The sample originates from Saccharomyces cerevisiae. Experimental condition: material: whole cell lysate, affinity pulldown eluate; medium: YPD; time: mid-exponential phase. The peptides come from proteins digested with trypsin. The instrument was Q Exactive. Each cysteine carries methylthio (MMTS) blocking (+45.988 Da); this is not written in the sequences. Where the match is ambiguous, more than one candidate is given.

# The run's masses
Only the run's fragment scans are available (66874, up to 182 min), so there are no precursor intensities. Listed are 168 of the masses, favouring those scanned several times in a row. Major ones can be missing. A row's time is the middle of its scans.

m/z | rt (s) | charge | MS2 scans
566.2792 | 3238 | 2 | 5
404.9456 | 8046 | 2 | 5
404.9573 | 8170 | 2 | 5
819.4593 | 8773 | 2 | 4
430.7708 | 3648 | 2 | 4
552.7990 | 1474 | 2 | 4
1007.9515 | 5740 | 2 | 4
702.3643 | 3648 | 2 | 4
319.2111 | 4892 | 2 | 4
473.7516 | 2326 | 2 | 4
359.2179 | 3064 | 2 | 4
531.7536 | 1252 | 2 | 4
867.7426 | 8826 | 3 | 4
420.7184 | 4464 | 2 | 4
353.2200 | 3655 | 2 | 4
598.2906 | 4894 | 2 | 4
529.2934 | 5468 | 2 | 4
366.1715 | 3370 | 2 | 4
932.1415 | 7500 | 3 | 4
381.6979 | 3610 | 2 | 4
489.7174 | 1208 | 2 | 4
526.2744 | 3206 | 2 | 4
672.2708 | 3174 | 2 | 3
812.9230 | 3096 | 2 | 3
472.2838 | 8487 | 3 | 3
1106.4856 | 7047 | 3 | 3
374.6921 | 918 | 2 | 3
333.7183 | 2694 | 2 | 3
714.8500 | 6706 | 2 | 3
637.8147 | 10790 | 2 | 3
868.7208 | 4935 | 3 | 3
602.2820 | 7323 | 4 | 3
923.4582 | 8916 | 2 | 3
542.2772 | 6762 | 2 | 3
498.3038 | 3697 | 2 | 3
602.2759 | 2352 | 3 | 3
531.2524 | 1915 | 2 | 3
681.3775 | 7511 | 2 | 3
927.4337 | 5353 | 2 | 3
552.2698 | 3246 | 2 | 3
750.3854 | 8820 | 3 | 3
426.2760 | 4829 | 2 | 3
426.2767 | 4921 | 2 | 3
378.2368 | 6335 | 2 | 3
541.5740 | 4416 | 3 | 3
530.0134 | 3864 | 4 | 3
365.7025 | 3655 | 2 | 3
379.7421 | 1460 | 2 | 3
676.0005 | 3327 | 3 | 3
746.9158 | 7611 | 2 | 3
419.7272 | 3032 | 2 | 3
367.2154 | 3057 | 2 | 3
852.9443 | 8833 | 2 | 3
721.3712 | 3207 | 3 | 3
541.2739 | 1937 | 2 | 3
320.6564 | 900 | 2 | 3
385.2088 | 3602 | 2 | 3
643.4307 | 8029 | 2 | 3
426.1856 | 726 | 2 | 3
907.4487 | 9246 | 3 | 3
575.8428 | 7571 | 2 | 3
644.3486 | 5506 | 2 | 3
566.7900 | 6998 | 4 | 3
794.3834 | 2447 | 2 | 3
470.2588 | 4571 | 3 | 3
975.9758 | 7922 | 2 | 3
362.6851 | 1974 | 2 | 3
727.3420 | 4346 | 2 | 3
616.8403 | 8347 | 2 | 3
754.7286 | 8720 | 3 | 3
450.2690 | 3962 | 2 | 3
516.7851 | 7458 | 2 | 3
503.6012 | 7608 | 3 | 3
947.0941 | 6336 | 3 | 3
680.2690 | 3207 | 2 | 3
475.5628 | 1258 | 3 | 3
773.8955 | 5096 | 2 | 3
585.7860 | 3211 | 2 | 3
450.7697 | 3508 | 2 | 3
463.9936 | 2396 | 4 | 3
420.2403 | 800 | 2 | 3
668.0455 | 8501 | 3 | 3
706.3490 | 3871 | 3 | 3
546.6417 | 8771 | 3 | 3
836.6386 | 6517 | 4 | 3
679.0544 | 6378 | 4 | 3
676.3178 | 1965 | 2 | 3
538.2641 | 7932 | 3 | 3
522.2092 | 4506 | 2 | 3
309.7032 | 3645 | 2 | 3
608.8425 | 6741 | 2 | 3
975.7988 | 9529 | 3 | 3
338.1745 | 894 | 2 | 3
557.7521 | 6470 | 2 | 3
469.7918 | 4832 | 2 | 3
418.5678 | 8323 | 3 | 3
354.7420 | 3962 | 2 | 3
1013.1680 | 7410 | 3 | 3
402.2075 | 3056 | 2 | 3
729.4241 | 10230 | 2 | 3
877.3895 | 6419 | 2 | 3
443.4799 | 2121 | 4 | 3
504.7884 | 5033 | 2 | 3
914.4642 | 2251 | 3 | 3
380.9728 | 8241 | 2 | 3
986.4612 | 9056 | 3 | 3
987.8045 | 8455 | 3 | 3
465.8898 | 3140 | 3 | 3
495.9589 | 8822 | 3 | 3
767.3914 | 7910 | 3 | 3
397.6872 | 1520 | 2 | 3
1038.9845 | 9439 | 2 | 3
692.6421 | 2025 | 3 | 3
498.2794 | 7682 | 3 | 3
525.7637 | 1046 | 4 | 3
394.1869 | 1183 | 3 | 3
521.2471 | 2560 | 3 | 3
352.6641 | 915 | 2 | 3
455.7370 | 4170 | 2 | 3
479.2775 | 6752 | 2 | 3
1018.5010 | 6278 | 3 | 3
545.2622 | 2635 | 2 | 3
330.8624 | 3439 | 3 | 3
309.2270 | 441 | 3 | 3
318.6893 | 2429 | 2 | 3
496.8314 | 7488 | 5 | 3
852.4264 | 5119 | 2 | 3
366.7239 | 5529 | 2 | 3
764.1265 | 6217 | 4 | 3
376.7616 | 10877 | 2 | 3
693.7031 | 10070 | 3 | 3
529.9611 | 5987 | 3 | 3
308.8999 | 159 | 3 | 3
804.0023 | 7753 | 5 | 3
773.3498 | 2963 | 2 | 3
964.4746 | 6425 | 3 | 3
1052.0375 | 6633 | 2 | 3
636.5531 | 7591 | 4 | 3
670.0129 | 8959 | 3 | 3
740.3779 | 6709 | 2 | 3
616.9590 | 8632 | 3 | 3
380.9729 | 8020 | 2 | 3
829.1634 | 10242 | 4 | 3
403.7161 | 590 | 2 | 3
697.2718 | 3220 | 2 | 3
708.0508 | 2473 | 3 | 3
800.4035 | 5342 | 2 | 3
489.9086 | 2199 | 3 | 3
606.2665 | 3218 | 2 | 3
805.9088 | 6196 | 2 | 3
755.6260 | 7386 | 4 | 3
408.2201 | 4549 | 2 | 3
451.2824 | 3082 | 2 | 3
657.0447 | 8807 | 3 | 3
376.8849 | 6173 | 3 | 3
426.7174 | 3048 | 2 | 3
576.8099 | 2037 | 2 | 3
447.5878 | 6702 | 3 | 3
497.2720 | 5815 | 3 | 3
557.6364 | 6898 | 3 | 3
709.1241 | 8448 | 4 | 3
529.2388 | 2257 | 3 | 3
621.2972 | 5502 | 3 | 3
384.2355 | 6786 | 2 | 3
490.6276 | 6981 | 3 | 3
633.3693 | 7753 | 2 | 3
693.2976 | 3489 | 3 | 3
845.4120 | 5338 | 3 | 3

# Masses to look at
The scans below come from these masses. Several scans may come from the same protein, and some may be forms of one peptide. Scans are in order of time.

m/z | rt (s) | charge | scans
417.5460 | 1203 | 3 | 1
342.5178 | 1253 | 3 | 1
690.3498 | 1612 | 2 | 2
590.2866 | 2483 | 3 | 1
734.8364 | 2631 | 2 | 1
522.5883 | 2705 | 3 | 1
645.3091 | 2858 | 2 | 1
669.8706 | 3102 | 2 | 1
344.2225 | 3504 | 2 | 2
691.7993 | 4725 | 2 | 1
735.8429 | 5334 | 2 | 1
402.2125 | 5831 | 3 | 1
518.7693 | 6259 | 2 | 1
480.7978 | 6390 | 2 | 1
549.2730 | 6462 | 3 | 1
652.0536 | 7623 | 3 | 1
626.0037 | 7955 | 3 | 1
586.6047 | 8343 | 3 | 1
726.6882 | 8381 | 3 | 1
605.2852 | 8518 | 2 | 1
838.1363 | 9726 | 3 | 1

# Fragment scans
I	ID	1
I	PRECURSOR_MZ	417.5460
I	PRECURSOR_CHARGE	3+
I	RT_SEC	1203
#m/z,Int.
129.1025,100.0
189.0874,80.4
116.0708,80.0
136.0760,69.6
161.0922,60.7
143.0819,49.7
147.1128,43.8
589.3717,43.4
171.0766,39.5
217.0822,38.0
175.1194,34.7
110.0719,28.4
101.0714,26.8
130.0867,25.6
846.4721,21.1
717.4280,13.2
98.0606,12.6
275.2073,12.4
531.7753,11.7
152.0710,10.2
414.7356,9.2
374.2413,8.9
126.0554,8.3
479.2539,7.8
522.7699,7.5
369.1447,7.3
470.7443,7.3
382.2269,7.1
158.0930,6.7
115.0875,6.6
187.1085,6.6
Annotation: 147.1128 [y1], 275.2073 [y2], 589.3717 [y5], 717.4280 [y6], 846.4721 [y7], 531.7753 [y9++], 189.0874 [b2], 129.1025 [y1-H2O], 130.0867 [y1-NH3], 414.7356 [y7-H2O++], 479.2539 [y8-H2O++], 522.7699 [y9-H2O++], 171.0766 [b2-H2O], 161.0922 [a2], 217.0822 [int SE], 101.0714 [immonium Q]
Call: STSEEQSNLKK (high, 99%)

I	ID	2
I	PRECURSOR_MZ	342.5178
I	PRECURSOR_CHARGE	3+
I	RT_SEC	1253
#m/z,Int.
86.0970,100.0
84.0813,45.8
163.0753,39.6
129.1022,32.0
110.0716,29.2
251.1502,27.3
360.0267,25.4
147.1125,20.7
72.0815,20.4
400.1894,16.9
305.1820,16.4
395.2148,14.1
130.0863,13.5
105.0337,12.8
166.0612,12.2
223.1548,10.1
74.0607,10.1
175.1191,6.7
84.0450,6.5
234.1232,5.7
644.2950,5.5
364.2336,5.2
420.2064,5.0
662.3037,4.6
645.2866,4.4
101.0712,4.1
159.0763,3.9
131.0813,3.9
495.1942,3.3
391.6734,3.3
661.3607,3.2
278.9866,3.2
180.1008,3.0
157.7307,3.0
Annotation: 147.1125 [y1], 74.0607 [y1++], 305.1820 [y3], 420.2064 [y4], 662.3037 [y6], 400.1894 [y7++], 364.2336 [b3], 129.1022 [y1-H2O], 130.0863 [y1-NH3], 644.2950 [y6-H2O], 645.2866 [y6-NH3], 391.6734 [y7-NH3++], 131.0813 [int GT-CO], 159.0763 [int GT], 223.1548 [int LH-CO], 251.1502 [int LH], 495.1942 [int HQND], 84.0450 [immonium Q-NH3], 84.0813 [immonium K-NH3], 86.0970 [immonium L/I], 101.0712 [immonium Q], 110.0716 [immonium H]
Call: LLHQNDGTK (high, 99%)

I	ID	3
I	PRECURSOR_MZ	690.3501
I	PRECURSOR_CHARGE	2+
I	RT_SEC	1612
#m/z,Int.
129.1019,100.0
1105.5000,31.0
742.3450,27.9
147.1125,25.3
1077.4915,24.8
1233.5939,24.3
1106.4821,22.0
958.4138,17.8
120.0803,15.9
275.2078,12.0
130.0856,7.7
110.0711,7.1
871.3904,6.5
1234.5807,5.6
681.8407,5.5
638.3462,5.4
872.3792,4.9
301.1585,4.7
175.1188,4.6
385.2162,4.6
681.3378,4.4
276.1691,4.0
Annotation: 147.1125 [y1], 275.2078 [y2], 638.3462 [y5], 385.2162 [b3], 742.3450 [b6], 871.3904 [b7], 958.4138 [b8], 1105.5000 [b9], 1233.5939 [b10], 129.1019 [y1-H2O], 130.0856 [y1-NH3], 1077.4915 [a9], 681.3378 [precursor-H2O++], 681.8407 [precursor-NH3++], 276.1691 [int FK], 120.0803 [immonium F]
Call: LRDQNDESFKK (high, 99%)

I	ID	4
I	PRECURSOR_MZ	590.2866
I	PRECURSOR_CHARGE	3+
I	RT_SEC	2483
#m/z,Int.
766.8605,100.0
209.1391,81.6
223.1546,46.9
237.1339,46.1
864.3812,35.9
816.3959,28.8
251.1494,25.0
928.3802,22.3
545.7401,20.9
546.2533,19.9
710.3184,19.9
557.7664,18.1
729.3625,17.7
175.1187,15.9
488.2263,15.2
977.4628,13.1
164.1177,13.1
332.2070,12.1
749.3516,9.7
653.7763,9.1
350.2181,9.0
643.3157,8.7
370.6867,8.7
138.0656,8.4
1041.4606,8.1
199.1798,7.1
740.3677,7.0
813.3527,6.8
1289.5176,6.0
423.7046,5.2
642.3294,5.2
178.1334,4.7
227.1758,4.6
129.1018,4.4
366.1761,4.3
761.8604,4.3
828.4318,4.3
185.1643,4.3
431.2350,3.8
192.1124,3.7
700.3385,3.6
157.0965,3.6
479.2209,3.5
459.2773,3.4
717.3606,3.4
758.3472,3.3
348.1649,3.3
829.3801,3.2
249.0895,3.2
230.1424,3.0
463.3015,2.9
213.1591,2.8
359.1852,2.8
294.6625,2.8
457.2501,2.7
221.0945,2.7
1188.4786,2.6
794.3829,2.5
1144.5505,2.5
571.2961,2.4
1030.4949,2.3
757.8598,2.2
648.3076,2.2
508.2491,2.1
Annotation: 175.1187 [y1], 459.2773 [y3], 230.1424 [y3++], 294.6625 [y4++], 717.3606 [y5], 359.1852 [y5++], 423.7046 [y6++], 488.2263 [y7++], 545.7401 [y8++], 653.7763 [y10++], 710.3184 [y11++], 766.8605 [y12++], 816.3959 [y13++], 237.1339 [b2], 350.2181 [b3], 463.3015 [b4], 571.2961 [y4-NH3], 700.3385 [y5-NH3], 829.3801 [y6-NH3], 479.2209 [y7-H2O++], 1188.4786 [y9-NH3], 1289.5176 [y10-NH3], 757.8598 [y12-H2O++], 758.3472 [y12-NH3++], 332.2070 [b3-H2O], 209.1391 [a2], 185.1643 [int VI-CO], 199.1798 [int II-CO], 213.1591 [int VI], 227.1758 [int II]
Call: HVIITDDEEEEQRR (high, 99%)

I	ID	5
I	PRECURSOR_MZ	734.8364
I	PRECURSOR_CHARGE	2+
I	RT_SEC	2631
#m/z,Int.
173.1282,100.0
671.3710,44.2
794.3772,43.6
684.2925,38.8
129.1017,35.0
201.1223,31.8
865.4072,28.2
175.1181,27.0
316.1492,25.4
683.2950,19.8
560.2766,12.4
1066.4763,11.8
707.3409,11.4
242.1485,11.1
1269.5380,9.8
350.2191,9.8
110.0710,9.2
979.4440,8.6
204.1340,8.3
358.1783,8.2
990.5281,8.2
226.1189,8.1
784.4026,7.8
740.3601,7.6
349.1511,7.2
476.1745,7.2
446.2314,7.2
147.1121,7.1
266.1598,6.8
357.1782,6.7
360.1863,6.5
Annotation: 147.1121 [y1], 204.1340 [y2], 446.2314 [y4], 560.2766 [y5], 707.3409 [y6], 794.3772 [y7], 865.4072 [y8], 979.4440 [y9], 1066.4763 [y10], 201.1223 [b2], 316.1492 [b3], 129.1017 [y1-H2O], 173.1282 [a2], 349.1511 [int SFN]
Call: SLDSSNASFNNQGK (high, 99%)

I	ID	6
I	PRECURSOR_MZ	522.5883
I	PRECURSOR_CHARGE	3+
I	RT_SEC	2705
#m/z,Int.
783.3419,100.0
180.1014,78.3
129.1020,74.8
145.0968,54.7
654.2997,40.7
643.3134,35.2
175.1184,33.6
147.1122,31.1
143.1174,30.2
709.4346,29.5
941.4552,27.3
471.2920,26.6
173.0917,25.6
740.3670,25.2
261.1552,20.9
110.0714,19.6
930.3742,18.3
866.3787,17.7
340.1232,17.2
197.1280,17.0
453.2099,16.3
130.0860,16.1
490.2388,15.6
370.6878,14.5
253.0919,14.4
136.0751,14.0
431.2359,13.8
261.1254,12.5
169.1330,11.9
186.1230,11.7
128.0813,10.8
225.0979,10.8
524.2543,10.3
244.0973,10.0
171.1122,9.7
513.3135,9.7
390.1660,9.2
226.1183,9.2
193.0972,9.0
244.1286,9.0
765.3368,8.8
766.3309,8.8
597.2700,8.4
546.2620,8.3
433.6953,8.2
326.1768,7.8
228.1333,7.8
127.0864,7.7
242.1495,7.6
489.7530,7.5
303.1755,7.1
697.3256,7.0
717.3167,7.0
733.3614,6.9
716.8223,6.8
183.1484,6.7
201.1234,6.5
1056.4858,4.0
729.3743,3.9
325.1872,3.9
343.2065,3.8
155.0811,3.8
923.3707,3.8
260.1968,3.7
Annotation: 147.1122 [y1], 261.1552 [y2], 471.2920 [y4], 729.3743 [y6], 941.4552 [y8], 1056.4858 [y9], 597.2700 [y10++], 697.3256 [y12++], 173.0917 [b2], 129.1020 [y1-H2O], 130.0860 [y1-NH3], 244.1286 [y2-NH3], 155.0811 [b2-H2O], 145.0968 [a2], 325.1872 [int PIN], 340.1232 [int SHD], 453.2099 [int LSHD], 110.0714 [immonium H]
Call: TALSHDPDEEPINK (high, 99%)

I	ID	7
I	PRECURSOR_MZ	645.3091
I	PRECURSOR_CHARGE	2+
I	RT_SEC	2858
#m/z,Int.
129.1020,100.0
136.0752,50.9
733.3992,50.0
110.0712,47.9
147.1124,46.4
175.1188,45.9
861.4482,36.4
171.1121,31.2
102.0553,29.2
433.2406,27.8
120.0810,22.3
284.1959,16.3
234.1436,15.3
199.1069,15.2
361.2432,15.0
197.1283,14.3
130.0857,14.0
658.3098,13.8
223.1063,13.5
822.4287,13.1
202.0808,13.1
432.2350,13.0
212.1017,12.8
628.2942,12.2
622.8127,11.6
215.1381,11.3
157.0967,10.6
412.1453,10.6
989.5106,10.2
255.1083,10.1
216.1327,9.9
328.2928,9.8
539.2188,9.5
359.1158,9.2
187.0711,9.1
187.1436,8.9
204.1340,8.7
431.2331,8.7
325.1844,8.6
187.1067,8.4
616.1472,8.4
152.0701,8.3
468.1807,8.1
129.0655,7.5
Annotation: 147.1124 [y1], 234.1436 [y2], 822.4287 [y7], 202.0808 [b2], 468.1807 [b4], 539.2188 [b5], 129.1020 [y1-H2O], 130.0857 [y1-NH3], 216.1327 [y2-H2O], 102.0553 [immonium E], 110.0712 [immonium H], 120.0810 [immonium F]
Call: SNEHAQLEFSK (high, 99%)

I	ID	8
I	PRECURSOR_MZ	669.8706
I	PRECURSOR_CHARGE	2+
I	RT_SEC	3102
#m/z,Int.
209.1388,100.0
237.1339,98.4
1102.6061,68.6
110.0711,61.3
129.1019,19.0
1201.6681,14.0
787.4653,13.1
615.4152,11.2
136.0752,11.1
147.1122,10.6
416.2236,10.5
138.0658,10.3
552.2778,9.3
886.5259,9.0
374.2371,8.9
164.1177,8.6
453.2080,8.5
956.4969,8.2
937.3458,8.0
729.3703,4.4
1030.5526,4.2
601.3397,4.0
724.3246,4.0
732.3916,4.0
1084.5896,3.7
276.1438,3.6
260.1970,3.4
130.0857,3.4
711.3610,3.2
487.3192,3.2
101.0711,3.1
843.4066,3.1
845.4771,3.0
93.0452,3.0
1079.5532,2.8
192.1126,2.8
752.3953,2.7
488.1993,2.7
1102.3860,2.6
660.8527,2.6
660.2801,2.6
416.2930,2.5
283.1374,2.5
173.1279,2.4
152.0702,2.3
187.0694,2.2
Annotation: 147.1122 [y1], 260.1970 [y2], 374.2371 [y3], 487.3192 [y4], 615.4152 [y5], 787.4653 [y7], 886.5259 [y8], 1102.6061 [y10], 1201.6681 [y11], 601.3397 [y11++], 237.1339 [b2], 453.2080 [b4], 552.2778 [b5], 724.3246 [b7], 1079.5532 [b10], 129.1019 [y1-H2O], 130.0857 [y1-NH3], 1084.5896 [y10-H2O], 209.1388 [a2], 110.0711 [immonium H]
Call: HVSEVGDKLNLK (high, 99%)

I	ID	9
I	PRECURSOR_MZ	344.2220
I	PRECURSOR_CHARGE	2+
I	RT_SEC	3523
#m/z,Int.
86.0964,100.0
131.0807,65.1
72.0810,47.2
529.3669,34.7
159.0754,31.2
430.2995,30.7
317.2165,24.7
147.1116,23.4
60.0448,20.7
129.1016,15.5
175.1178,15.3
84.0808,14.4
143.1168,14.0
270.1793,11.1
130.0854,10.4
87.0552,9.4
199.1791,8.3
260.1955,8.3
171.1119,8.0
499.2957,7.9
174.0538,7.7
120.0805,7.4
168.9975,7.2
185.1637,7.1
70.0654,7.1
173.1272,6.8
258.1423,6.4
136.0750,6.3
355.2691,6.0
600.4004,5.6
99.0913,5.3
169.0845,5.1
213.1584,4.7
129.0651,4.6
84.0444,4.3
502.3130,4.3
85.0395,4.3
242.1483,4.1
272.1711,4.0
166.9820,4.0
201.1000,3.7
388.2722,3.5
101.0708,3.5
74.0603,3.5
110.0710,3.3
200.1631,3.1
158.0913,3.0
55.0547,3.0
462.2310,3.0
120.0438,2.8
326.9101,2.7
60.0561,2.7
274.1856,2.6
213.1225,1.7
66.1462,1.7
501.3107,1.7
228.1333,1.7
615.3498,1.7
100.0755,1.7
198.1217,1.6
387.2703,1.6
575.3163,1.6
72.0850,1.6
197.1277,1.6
Annotation: 147.1116 [y1], 260.1955 [y2], 317.2165 [y3], 430.2995 [y4], 529.3669 [y5], 600.4004 [y6], 159.0754 [b2], 258.1423 [b3], 129.1016 [y1-H2O], 130.0854 [y1-NH3], 60.0448 [a1], 131.0807 [a2], 143.1168 [int AV-CO], 171.1119 [int AV], 185.1637 [int VL-CO], 213.1584 [int VL], 270.1793 [int VLG], 72.0810 [immonium V], 84.0808 [immonium K-NH3], 86.0964 [immonium L/I]
Call: SAVLGLK (high, 99%)

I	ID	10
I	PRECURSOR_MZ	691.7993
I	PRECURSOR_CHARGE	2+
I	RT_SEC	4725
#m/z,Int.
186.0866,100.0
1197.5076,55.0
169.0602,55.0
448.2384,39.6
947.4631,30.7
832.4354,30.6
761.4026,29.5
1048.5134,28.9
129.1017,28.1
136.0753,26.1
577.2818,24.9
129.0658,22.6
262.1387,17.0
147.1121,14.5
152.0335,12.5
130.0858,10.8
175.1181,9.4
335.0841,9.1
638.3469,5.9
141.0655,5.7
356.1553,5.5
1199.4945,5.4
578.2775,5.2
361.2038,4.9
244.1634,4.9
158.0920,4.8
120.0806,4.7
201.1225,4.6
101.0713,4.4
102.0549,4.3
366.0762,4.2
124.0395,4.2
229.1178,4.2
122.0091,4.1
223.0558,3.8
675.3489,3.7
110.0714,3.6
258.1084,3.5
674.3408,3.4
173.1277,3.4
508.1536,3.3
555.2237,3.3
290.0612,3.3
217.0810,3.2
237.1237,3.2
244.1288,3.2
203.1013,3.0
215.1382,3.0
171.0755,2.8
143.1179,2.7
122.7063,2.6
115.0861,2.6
Annotation: 147.1121 [y1], 262.1387 [y2], 361.2038 [y3], 448.2384 [y4], 577.2818 [y5], 761.4026 [y7], 832.4354 [y8], 947.4631 [y9], 1048.5134 [y10], 1197.5076 [y11], 186.0866 [b2], 335.0841 [b3], 129.1017 [y1-H2O], 130.0858 [y1-NH3], 244.1288 [y2-H2O], 169.0602 [b2-NH3], 158.0920 [a2], 217.0810 [int TD], 258.1084 [int DAA], 366.0762 [int CTD], 101.0713 [immonium Q], 102.0549 [immonium E]
Call: GQCTDAALESVDK (high, 99%)

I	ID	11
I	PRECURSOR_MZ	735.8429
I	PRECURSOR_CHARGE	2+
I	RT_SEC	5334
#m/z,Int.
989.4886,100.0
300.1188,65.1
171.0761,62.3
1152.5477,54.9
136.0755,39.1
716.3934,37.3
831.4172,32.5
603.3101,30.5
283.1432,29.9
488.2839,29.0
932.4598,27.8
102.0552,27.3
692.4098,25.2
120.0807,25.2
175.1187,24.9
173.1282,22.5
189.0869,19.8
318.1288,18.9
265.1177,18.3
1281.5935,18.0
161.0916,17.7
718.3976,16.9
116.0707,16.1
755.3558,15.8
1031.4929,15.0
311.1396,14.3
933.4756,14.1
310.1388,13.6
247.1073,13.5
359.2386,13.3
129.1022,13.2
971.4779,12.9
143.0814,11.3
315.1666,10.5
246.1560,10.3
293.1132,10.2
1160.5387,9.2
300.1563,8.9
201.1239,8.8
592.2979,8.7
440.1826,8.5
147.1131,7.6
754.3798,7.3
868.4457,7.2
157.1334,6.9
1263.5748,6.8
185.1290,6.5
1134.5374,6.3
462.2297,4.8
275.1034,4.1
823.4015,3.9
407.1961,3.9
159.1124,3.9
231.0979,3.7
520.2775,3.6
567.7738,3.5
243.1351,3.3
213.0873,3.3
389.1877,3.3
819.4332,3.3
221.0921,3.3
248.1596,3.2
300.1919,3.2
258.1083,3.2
Annotation: 147.1131 [y1], 248.1596 [y2], 592.2979 [y5], 755.3558 [y6], 868.4457 [y7], 1031.4929 [y8], 1160.5387 [y9], 311.1396 [b2], 440.1826 [b3], 129.1022 [y1-H2O], 283.1432 [a2], 102.0552 [immonium E], 120.0807 [immonium F], 136.0755 [immonium Y]
Call: FYEYIYSQETK (high, 98%)

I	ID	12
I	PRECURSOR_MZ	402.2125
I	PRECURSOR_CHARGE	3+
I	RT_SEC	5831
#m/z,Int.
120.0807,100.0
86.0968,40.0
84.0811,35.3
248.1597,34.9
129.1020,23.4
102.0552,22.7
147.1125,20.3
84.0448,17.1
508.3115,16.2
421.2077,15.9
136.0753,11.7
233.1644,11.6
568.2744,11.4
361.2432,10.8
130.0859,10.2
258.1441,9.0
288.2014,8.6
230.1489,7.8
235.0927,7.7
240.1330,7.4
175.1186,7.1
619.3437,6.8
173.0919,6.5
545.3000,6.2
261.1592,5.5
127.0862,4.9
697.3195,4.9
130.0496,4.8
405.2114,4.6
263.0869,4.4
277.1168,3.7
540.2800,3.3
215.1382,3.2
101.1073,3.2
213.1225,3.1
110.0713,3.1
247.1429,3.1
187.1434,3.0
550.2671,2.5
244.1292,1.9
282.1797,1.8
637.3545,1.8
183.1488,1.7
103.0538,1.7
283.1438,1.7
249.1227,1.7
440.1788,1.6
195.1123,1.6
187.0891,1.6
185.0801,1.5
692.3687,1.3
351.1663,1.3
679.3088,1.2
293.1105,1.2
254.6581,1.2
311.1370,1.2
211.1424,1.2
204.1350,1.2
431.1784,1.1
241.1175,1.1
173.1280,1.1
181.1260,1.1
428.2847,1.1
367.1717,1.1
Annotation: 147.1125 [y1], 248.1597 [y2], 361.2432 [y3], 181.1260 [y3++], 508.3115 [y4], 254.6581 [y4++], 637.3545 [y5], 258.1441 [b2], 421.2077 [b3], 568.2744 [b4], 697.3195 [b5], 129.1020 [y1-H2O], 130.0859 [y1-NH3], 619.3437 [y5-H2O], 240.1330 [b2-H2O], 241.1175 [b2-NH3], 550.2671 [b4-H2O], 679.3088 [b5-H2O], 101.1073 [a1], 230.1489 [a2], 540.2800 [a4], 187.1434 [int IT-CO], 215.1382 [int IT], 233.1644 [int FI-CO], 249.1227 [int FE-CO], 261.1592 [int FI], 277.1168 [int FE], 283.1438 [int YF-CO], 293.1105 [int EY], 311.1370 [int YF], 440.1788 [int EYF], 84.0448 [immonium E-H2O], 84.0811 [immonium K-NH3], 86.0968 [immonium L/I], 102.0552 [immonium E], 120.0807 [immonium F], 136.0753 [immonium Y]
Call: KEYFEFITK (high, 99%)

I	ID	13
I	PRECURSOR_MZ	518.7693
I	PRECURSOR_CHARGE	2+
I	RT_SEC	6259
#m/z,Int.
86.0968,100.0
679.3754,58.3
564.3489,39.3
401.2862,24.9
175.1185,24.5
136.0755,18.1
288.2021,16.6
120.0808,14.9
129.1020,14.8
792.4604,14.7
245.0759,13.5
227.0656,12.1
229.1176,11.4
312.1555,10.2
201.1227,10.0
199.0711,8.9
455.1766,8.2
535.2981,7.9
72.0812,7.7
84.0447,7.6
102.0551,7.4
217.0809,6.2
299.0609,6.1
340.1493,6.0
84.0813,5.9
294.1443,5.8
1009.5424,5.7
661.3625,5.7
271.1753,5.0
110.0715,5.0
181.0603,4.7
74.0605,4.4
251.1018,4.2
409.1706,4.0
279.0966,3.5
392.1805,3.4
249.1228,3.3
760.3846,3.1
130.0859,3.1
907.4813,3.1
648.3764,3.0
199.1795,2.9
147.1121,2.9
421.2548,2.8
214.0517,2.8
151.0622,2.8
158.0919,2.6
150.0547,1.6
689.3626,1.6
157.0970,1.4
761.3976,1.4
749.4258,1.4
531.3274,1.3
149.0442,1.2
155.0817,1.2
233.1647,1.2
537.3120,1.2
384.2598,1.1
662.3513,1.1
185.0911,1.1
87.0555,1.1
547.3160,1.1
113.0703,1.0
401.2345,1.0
Annotation: 175.1185 [y1], 288.2021 [y2], 401.2862 [y3], 564.3489 [y4], 679.3754 [y5], 792.4604 [y6], 907.4813 [y7], 245.0759 [b2], 158.0919 [y1-NH3], 271.1753 [y2-NH3], 384.2598 [y3-NH3], 661.3625 [y5-H2O], 662.3513 [y5-NH3], 227.0656 [b2-H2O], 340.1493 [b3-H2O], 455.1766 [b4-H2O], 102.0551 [a1], 217.0809 [a2], 201.1227 [int DI-CO], 229.1176 [int DI], 251.1018 [int DY-CO], 279.0966 [int DY], 392.1805 [int IDY], 84.0447 [immonium E-H2O], 86.0968 [immonium L/I], 136.0755 [immonium Y]
Call: EDIDYLLR (high, 99%)
Likely interfering peptide: TM[Oxidation]GIKPYTINVFR/3 at m/z 519.28, with 421.2548 [y3], 535.2981 [y4], 648.3764 [y5], 749.4258 [y6], 1009.5424 [y8]

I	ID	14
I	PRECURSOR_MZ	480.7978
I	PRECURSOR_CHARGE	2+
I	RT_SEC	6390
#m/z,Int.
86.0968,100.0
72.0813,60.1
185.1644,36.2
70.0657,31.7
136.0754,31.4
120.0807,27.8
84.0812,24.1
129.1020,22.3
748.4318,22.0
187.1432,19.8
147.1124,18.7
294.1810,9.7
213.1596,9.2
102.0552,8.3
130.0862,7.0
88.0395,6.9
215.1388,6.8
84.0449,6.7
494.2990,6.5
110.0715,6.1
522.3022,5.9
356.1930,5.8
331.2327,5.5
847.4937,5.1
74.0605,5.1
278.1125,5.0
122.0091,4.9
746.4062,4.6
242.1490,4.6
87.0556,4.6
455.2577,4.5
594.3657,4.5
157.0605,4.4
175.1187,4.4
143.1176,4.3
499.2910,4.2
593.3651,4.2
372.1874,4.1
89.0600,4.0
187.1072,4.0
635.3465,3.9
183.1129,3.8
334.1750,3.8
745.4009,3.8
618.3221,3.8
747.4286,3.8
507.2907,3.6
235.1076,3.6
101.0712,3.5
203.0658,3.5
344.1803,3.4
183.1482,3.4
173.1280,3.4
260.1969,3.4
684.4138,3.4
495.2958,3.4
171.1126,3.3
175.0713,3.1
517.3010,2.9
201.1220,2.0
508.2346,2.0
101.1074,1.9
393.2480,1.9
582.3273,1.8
Annotation: 147.1124 [y1], 294.1810 [y2], 393.2480 [y3], 507.2907 [y4], 635.3465 [y5], 748.4318 [y6], 847.4937 [y7], 213.1596 [b2], 129.1020 [y1-H2O], 130.0862 [y1-NH3], 618.3221 [y5-NH3], 185.1644 [a2], 242.1490 [int LQ], 356.1930 [int LQN], 455.2577 [int VLQN], 72.0813 [immonium V], 84.0449 [immonium Q-NH3], 84.0812 [immonium K-NH3], 86.0968 [immonium L/I], 87.0556 [immonium N], 101.0712 [immonium Q], 101.1074 [immonium K], 120.0807 [immonium F]
Call: IVLQNVFK (high, 99%)

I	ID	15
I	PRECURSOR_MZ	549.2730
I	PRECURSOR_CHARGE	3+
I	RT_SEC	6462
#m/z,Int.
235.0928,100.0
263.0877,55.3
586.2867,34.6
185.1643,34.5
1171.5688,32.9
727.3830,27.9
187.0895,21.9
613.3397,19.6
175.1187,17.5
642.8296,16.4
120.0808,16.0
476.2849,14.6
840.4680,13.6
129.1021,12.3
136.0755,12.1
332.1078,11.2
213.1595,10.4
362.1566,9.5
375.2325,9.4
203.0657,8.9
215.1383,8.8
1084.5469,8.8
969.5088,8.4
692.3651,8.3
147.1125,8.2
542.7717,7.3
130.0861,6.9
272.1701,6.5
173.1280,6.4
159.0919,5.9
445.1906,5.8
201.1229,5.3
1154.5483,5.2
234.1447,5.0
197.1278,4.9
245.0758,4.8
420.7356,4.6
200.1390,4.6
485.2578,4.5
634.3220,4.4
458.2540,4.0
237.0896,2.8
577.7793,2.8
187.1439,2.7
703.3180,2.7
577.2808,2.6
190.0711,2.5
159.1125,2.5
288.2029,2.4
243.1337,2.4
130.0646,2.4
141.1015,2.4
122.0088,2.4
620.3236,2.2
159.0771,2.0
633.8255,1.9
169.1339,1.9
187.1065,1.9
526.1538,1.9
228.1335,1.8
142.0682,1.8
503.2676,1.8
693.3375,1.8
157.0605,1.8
Annotation: 175.1187 [y1], 288.2029 [y2], 375.2325 [y3], 476.2849 [y4], 613.3397 [y5], 727.3830 [y6], 840.4680 [y7], 420.7356 [y7++], 969.5088 [y8], 485.2578 [y8++], 542.7717 [y9++], 1171.5688 [y10], 586.2867 [y10++], 642.8296 [y11++], 692.3651 [y12++], 263.0877 [b2], 362.1566 [b3], 1154.5483 [y10-NH3], 577.2808 [y10-H2O++], 577.7793 [y10-NH3++], 633.8255 [y11-H2O++], 634.3220 [y11-NH3++], 245.0758 [b2-H2O], 122.0088 [a1], 235.0928 [a2], 173.1280 [int IS-CO], 185.1643 [int LV-CO], 200.1390 [int LN-CO], 201.1229 [int IS], 203.0657 [int SD], 213.1595 [int LV], 215.1383 [int EL-CO], 228.1335 [int LN], 243.1337 [int EL], 332.1078 [int SDE], 445.1906 [int ISDE]
Call: CLVISDELNHTSIR (high, 99%)

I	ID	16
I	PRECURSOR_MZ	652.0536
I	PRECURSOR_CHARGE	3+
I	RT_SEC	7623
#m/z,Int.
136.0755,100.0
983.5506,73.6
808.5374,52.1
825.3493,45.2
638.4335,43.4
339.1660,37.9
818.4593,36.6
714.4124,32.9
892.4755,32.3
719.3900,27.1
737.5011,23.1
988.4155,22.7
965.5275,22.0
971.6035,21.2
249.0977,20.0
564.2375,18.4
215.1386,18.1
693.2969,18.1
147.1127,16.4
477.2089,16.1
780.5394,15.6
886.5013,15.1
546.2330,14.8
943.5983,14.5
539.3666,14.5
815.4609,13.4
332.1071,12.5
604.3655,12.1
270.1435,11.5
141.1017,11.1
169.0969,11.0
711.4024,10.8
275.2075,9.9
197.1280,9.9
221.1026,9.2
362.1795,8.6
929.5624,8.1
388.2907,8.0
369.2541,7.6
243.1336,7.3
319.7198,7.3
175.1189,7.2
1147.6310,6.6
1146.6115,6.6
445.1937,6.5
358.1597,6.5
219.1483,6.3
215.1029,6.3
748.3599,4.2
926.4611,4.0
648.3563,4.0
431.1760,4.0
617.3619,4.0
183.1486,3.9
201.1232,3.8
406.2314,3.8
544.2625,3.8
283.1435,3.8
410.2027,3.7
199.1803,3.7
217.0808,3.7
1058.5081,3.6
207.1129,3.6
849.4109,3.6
Annotation: 175.1189 [y1], 617.3619 [y5], 714.4124 [y6], 815.4609 [y7], 886.5013 [y8], 983.5506 [y9], 1146.6115 [y10], 539.3666 [b5], 638.4335 [b6], 319.7198 [b6++], 737.5011 [b7], 369.2541 [b7++], 808.5374 [b8], 971.6035 [b9], 780.5394 [a8], 141.1017 [int PA-CO], 169.0969 [int PA], 215.1386 [int IE-CO], 217.0808 [int ES], 243.1336 [int IE], 270.1435 [int PAT], 136.0755 [immonium Y]
Call: RIAVVVVAYPATPLIESR (high, 99%)

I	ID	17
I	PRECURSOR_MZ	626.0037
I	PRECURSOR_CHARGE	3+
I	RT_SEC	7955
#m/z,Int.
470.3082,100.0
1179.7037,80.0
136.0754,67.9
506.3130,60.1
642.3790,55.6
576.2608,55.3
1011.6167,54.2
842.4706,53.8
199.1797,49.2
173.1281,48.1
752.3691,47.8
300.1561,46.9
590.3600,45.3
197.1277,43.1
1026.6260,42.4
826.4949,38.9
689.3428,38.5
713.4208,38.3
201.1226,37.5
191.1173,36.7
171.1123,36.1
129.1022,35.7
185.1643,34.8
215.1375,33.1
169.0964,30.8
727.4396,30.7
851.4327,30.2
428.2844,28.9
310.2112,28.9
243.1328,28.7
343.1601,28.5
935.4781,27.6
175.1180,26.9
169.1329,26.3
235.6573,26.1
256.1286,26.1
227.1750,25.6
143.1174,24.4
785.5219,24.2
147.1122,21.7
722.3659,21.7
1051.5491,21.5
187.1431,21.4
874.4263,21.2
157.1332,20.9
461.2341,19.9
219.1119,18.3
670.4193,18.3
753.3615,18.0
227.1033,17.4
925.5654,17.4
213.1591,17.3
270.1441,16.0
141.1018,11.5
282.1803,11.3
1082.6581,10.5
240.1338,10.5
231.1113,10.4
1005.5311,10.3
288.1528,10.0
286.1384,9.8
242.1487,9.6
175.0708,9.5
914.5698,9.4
Annotation: 175.1180 [y1], 470.3082 [y4], 235.6573 [y4++], 670.4193 [y6], 727.4396 [y7], 842.4706 [y8], 1005.5311 [y9], 219.1119 [b2], 191.1173 [a2], 136.0754 [immonium Y]
Call: AFPVLQTNYN[Deamidated]GSIPVVR (medium, 65%)

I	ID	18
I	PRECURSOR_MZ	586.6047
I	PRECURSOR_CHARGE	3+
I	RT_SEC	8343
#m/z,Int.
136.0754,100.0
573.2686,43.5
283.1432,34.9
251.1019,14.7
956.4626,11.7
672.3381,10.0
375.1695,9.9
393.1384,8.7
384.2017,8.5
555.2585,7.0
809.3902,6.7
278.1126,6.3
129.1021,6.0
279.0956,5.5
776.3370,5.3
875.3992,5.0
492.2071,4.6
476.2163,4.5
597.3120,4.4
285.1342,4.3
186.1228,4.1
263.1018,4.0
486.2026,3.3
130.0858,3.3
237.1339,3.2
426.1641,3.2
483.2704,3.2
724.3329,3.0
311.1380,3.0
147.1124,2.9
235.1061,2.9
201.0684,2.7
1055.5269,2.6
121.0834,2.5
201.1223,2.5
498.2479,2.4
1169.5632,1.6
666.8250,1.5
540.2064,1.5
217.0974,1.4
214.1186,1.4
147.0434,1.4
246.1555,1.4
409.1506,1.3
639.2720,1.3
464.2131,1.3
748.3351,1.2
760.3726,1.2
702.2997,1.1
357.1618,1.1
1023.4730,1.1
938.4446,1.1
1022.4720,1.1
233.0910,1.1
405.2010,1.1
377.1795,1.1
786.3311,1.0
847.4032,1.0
Annotation: none
Call: no peptide assigned

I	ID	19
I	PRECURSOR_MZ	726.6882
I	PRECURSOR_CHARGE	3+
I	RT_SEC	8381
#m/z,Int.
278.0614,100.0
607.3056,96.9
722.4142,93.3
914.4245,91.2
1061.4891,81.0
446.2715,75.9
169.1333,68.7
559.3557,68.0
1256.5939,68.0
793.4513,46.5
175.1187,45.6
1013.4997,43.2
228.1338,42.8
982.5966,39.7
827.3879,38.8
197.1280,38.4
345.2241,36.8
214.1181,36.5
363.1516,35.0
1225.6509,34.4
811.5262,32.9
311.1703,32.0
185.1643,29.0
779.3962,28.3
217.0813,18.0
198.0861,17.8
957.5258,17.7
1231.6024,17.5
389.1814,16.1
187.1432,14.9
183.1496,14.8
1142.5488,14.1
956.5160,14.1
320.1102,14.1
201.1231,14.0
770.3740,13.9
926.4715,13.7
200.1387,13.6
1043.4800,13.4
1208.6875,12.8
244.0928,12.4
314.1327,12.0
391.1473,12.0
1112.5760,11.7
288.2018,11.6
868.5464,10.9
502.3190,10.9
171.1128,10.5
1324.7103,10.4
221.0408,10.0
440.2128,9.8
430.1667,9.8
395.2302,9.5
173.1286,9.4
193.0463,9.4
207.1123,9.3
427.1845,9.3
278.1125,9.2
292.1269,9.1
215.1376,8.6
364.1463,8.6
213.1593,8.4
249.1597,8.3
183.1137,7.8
Annotation: none
Call: unassigned

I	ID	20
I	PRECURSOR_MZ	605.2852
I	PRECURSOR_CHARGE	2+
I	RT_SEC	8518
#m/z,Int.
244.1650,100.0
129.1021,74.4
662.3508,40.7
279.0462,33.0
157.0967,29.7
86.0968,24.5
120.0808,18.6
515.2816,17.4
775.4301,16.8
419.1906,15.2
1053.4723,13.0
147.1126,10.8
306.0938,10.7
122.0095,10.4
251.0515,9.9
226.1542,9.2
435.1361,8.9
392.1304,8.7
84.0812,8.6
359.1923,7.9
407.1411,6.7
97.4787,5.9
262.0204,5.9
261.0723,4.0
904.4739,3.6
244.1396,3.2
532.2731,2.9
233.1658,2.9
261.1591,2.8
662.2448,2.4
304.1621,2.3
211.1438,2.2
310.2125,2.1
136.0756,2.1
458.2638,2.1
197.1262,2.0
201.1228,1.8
Annotation: 147.1126 [y1], 244.1650 [y2], 359.1923 [y3], 458.2638 [y4], 515.2816 [y5], 662.3508 [y6], 775.4301 [y7], 904.4739 [y8], 1053.4723 [y9], 157.0967 [b2], 306.0938 [b3], 435.1361 [b4], 226.1542 [y2-H2O], 129.1021 [a2], 407.1411 [a4], 233.1658 [int IF-CO], 251.0515 [int CE-CO], 261.1591 [int IF], 279.0462 [int CE], 392.1304 [int CEI], 419.1906 [int FGVD], 84.0812 [immonium K-NH3], 86.0968 [immonium L/I], 120.0808 [immonium F]
Call: GVCEIFGVDPK (high, 99%)

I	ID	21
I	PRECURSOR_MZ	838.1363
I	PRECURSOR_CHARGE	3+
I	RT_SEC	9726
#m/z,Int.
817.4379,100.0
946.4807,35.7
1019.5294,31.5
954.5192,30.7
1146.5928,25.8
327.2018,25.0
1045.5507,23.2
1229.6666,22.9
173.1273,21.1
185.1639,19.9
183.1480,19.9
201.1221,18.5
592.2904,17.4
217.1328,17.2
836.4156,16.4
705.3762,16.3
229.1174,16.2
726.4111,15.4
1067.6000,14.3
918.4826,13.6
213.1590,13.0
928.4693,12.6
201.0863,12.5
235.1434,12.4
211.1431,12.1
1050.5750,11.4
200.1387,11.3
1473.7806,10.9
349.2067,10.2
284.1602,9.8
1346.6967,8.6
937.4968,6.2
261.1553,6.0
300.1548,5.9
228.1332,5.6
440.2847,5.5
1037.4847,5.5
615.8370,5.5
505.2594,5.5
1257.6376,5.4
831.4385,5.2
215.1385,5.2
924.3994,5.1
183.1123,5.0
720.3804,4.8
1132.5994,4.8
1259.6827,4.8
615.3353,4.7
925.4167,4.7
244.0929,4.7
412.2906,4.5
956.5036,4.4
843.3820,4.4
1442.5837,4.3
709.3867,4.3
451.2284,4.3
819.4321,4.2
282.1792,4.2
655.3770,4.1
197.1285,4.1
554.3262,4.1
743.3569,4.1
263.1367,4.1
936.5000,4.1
Annotation: 349.2067 [y3], 720.3804 [y7], 817.4379 [y8], 946.4807 [y9], 1045.5507 [y10], 1146.5928 [y11], 1259.6827 [y12], 1346.6967 [y13], 213.1590 [b2], 327.2018 [b3], 440.2847 [b4], 554.3262 [b5], 655.3770 [b6], 726.4111 [b7], 954.5192 [b9], 1067.6000 [b10], 928.4693 [y9-H2O], 709.3867 [b7-NH3], 936.5000 [b9-H2O], 937.4968 [b9-NH3], 1050.5750 [b10-NH3], 185.1639 [a2], 412.2906 [a4], 173.1273 [int SL-CO], 183.1123 [int SL-H2O], 197.1285 [int LT-H2O], 200.1387 [int NI-CO], 201.1221 [int SL], 215.1385 [int LT], 228.1332 [int NI], 229.1174 [int LD], 300.1548 [int ALD]
Call: IVNINTALDIVSLTVEPGNTVTTK (high, 99%)

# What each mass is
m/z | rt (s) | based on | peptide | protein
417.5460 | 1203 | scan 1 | STSEEQSNLKK | USO1
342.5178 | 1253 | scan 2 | LLHQNDGTK | PSH1
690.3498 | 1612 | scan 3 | LRDQNDESFKK | PSH1
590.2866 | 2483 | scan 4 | HVIITDDEEEEQRR | PSH1
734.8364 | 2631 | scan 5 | SLDSSNASFNNQGK | MED1
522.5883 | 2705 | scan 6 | TALSHDPDEEPINK | USO1
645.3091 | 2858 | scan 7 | SNEHAQLEFSK | USO1
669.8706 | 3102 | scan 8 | HVSEVGDKLNLK | LCB2
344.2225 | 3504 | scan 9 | SAVLGLK | USO1
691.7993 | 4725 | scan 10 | GQCTDAALESVDK | LCB2
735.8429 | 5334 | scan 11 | FYEYIYSQETK | MED1
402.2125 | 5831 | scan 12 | KEYFEFITK | USO1
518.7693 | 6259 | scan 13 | EDIDYLLR | LCB2
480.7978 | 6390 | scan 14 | IVLQNVFK | MED1
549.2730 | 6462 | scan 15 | CLVISDELNHTSIR | LCB2
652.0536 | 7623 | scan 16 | RIAVVVVAYPATPLIESR | LCB2
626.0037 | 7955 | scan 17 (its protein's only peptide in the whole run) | AFPVLQTNYN[Deamidated]GSIPVVR (uncertain) | RSC58, if the peptide is right (rests on one peptide)
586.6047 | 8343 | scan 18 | unlabelled | -
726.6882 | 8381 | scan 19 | unlabelled | -
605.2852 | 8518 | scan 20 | GVCEIFGVDPK | LCB2
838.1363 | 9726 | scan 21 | IVNINTALDIVSLTVEPGNTVTTK | USO1

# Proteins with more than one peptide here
- Scans 1, 6, 7, 9, 12 and 21: 6 peptides of Intracellular protein transport protein USO1 (USO1, P25386). These scans cover residues 38-44, 299-322, 363-373, 643-651, 713-726 and 1212-1222 of its 1790 residues.
- Scans 2, 3 and 4: 3 peptides of RING finger protein PSH1 (PSH1, Q12161). These scans cover residues 9-17, 96-106 and 306-319 of its 406 residues.
- Scans 5, 11 and 14: 3 peptides of Mediator of RNA polymerase II transcription subunit 1 (MED1, Q12321). These scans cover residues 148-161, 228-238 and 350-357 of its 566 residues.
- Scans 8, 10, 13, 15, 16 and 20: 6 peptides of Serine palmitoyltransferase 2 (LCB2, P40970). These scans cover residues 173-185, 241-254, 345-355, 477-494 and 506-525 of its 561 residues.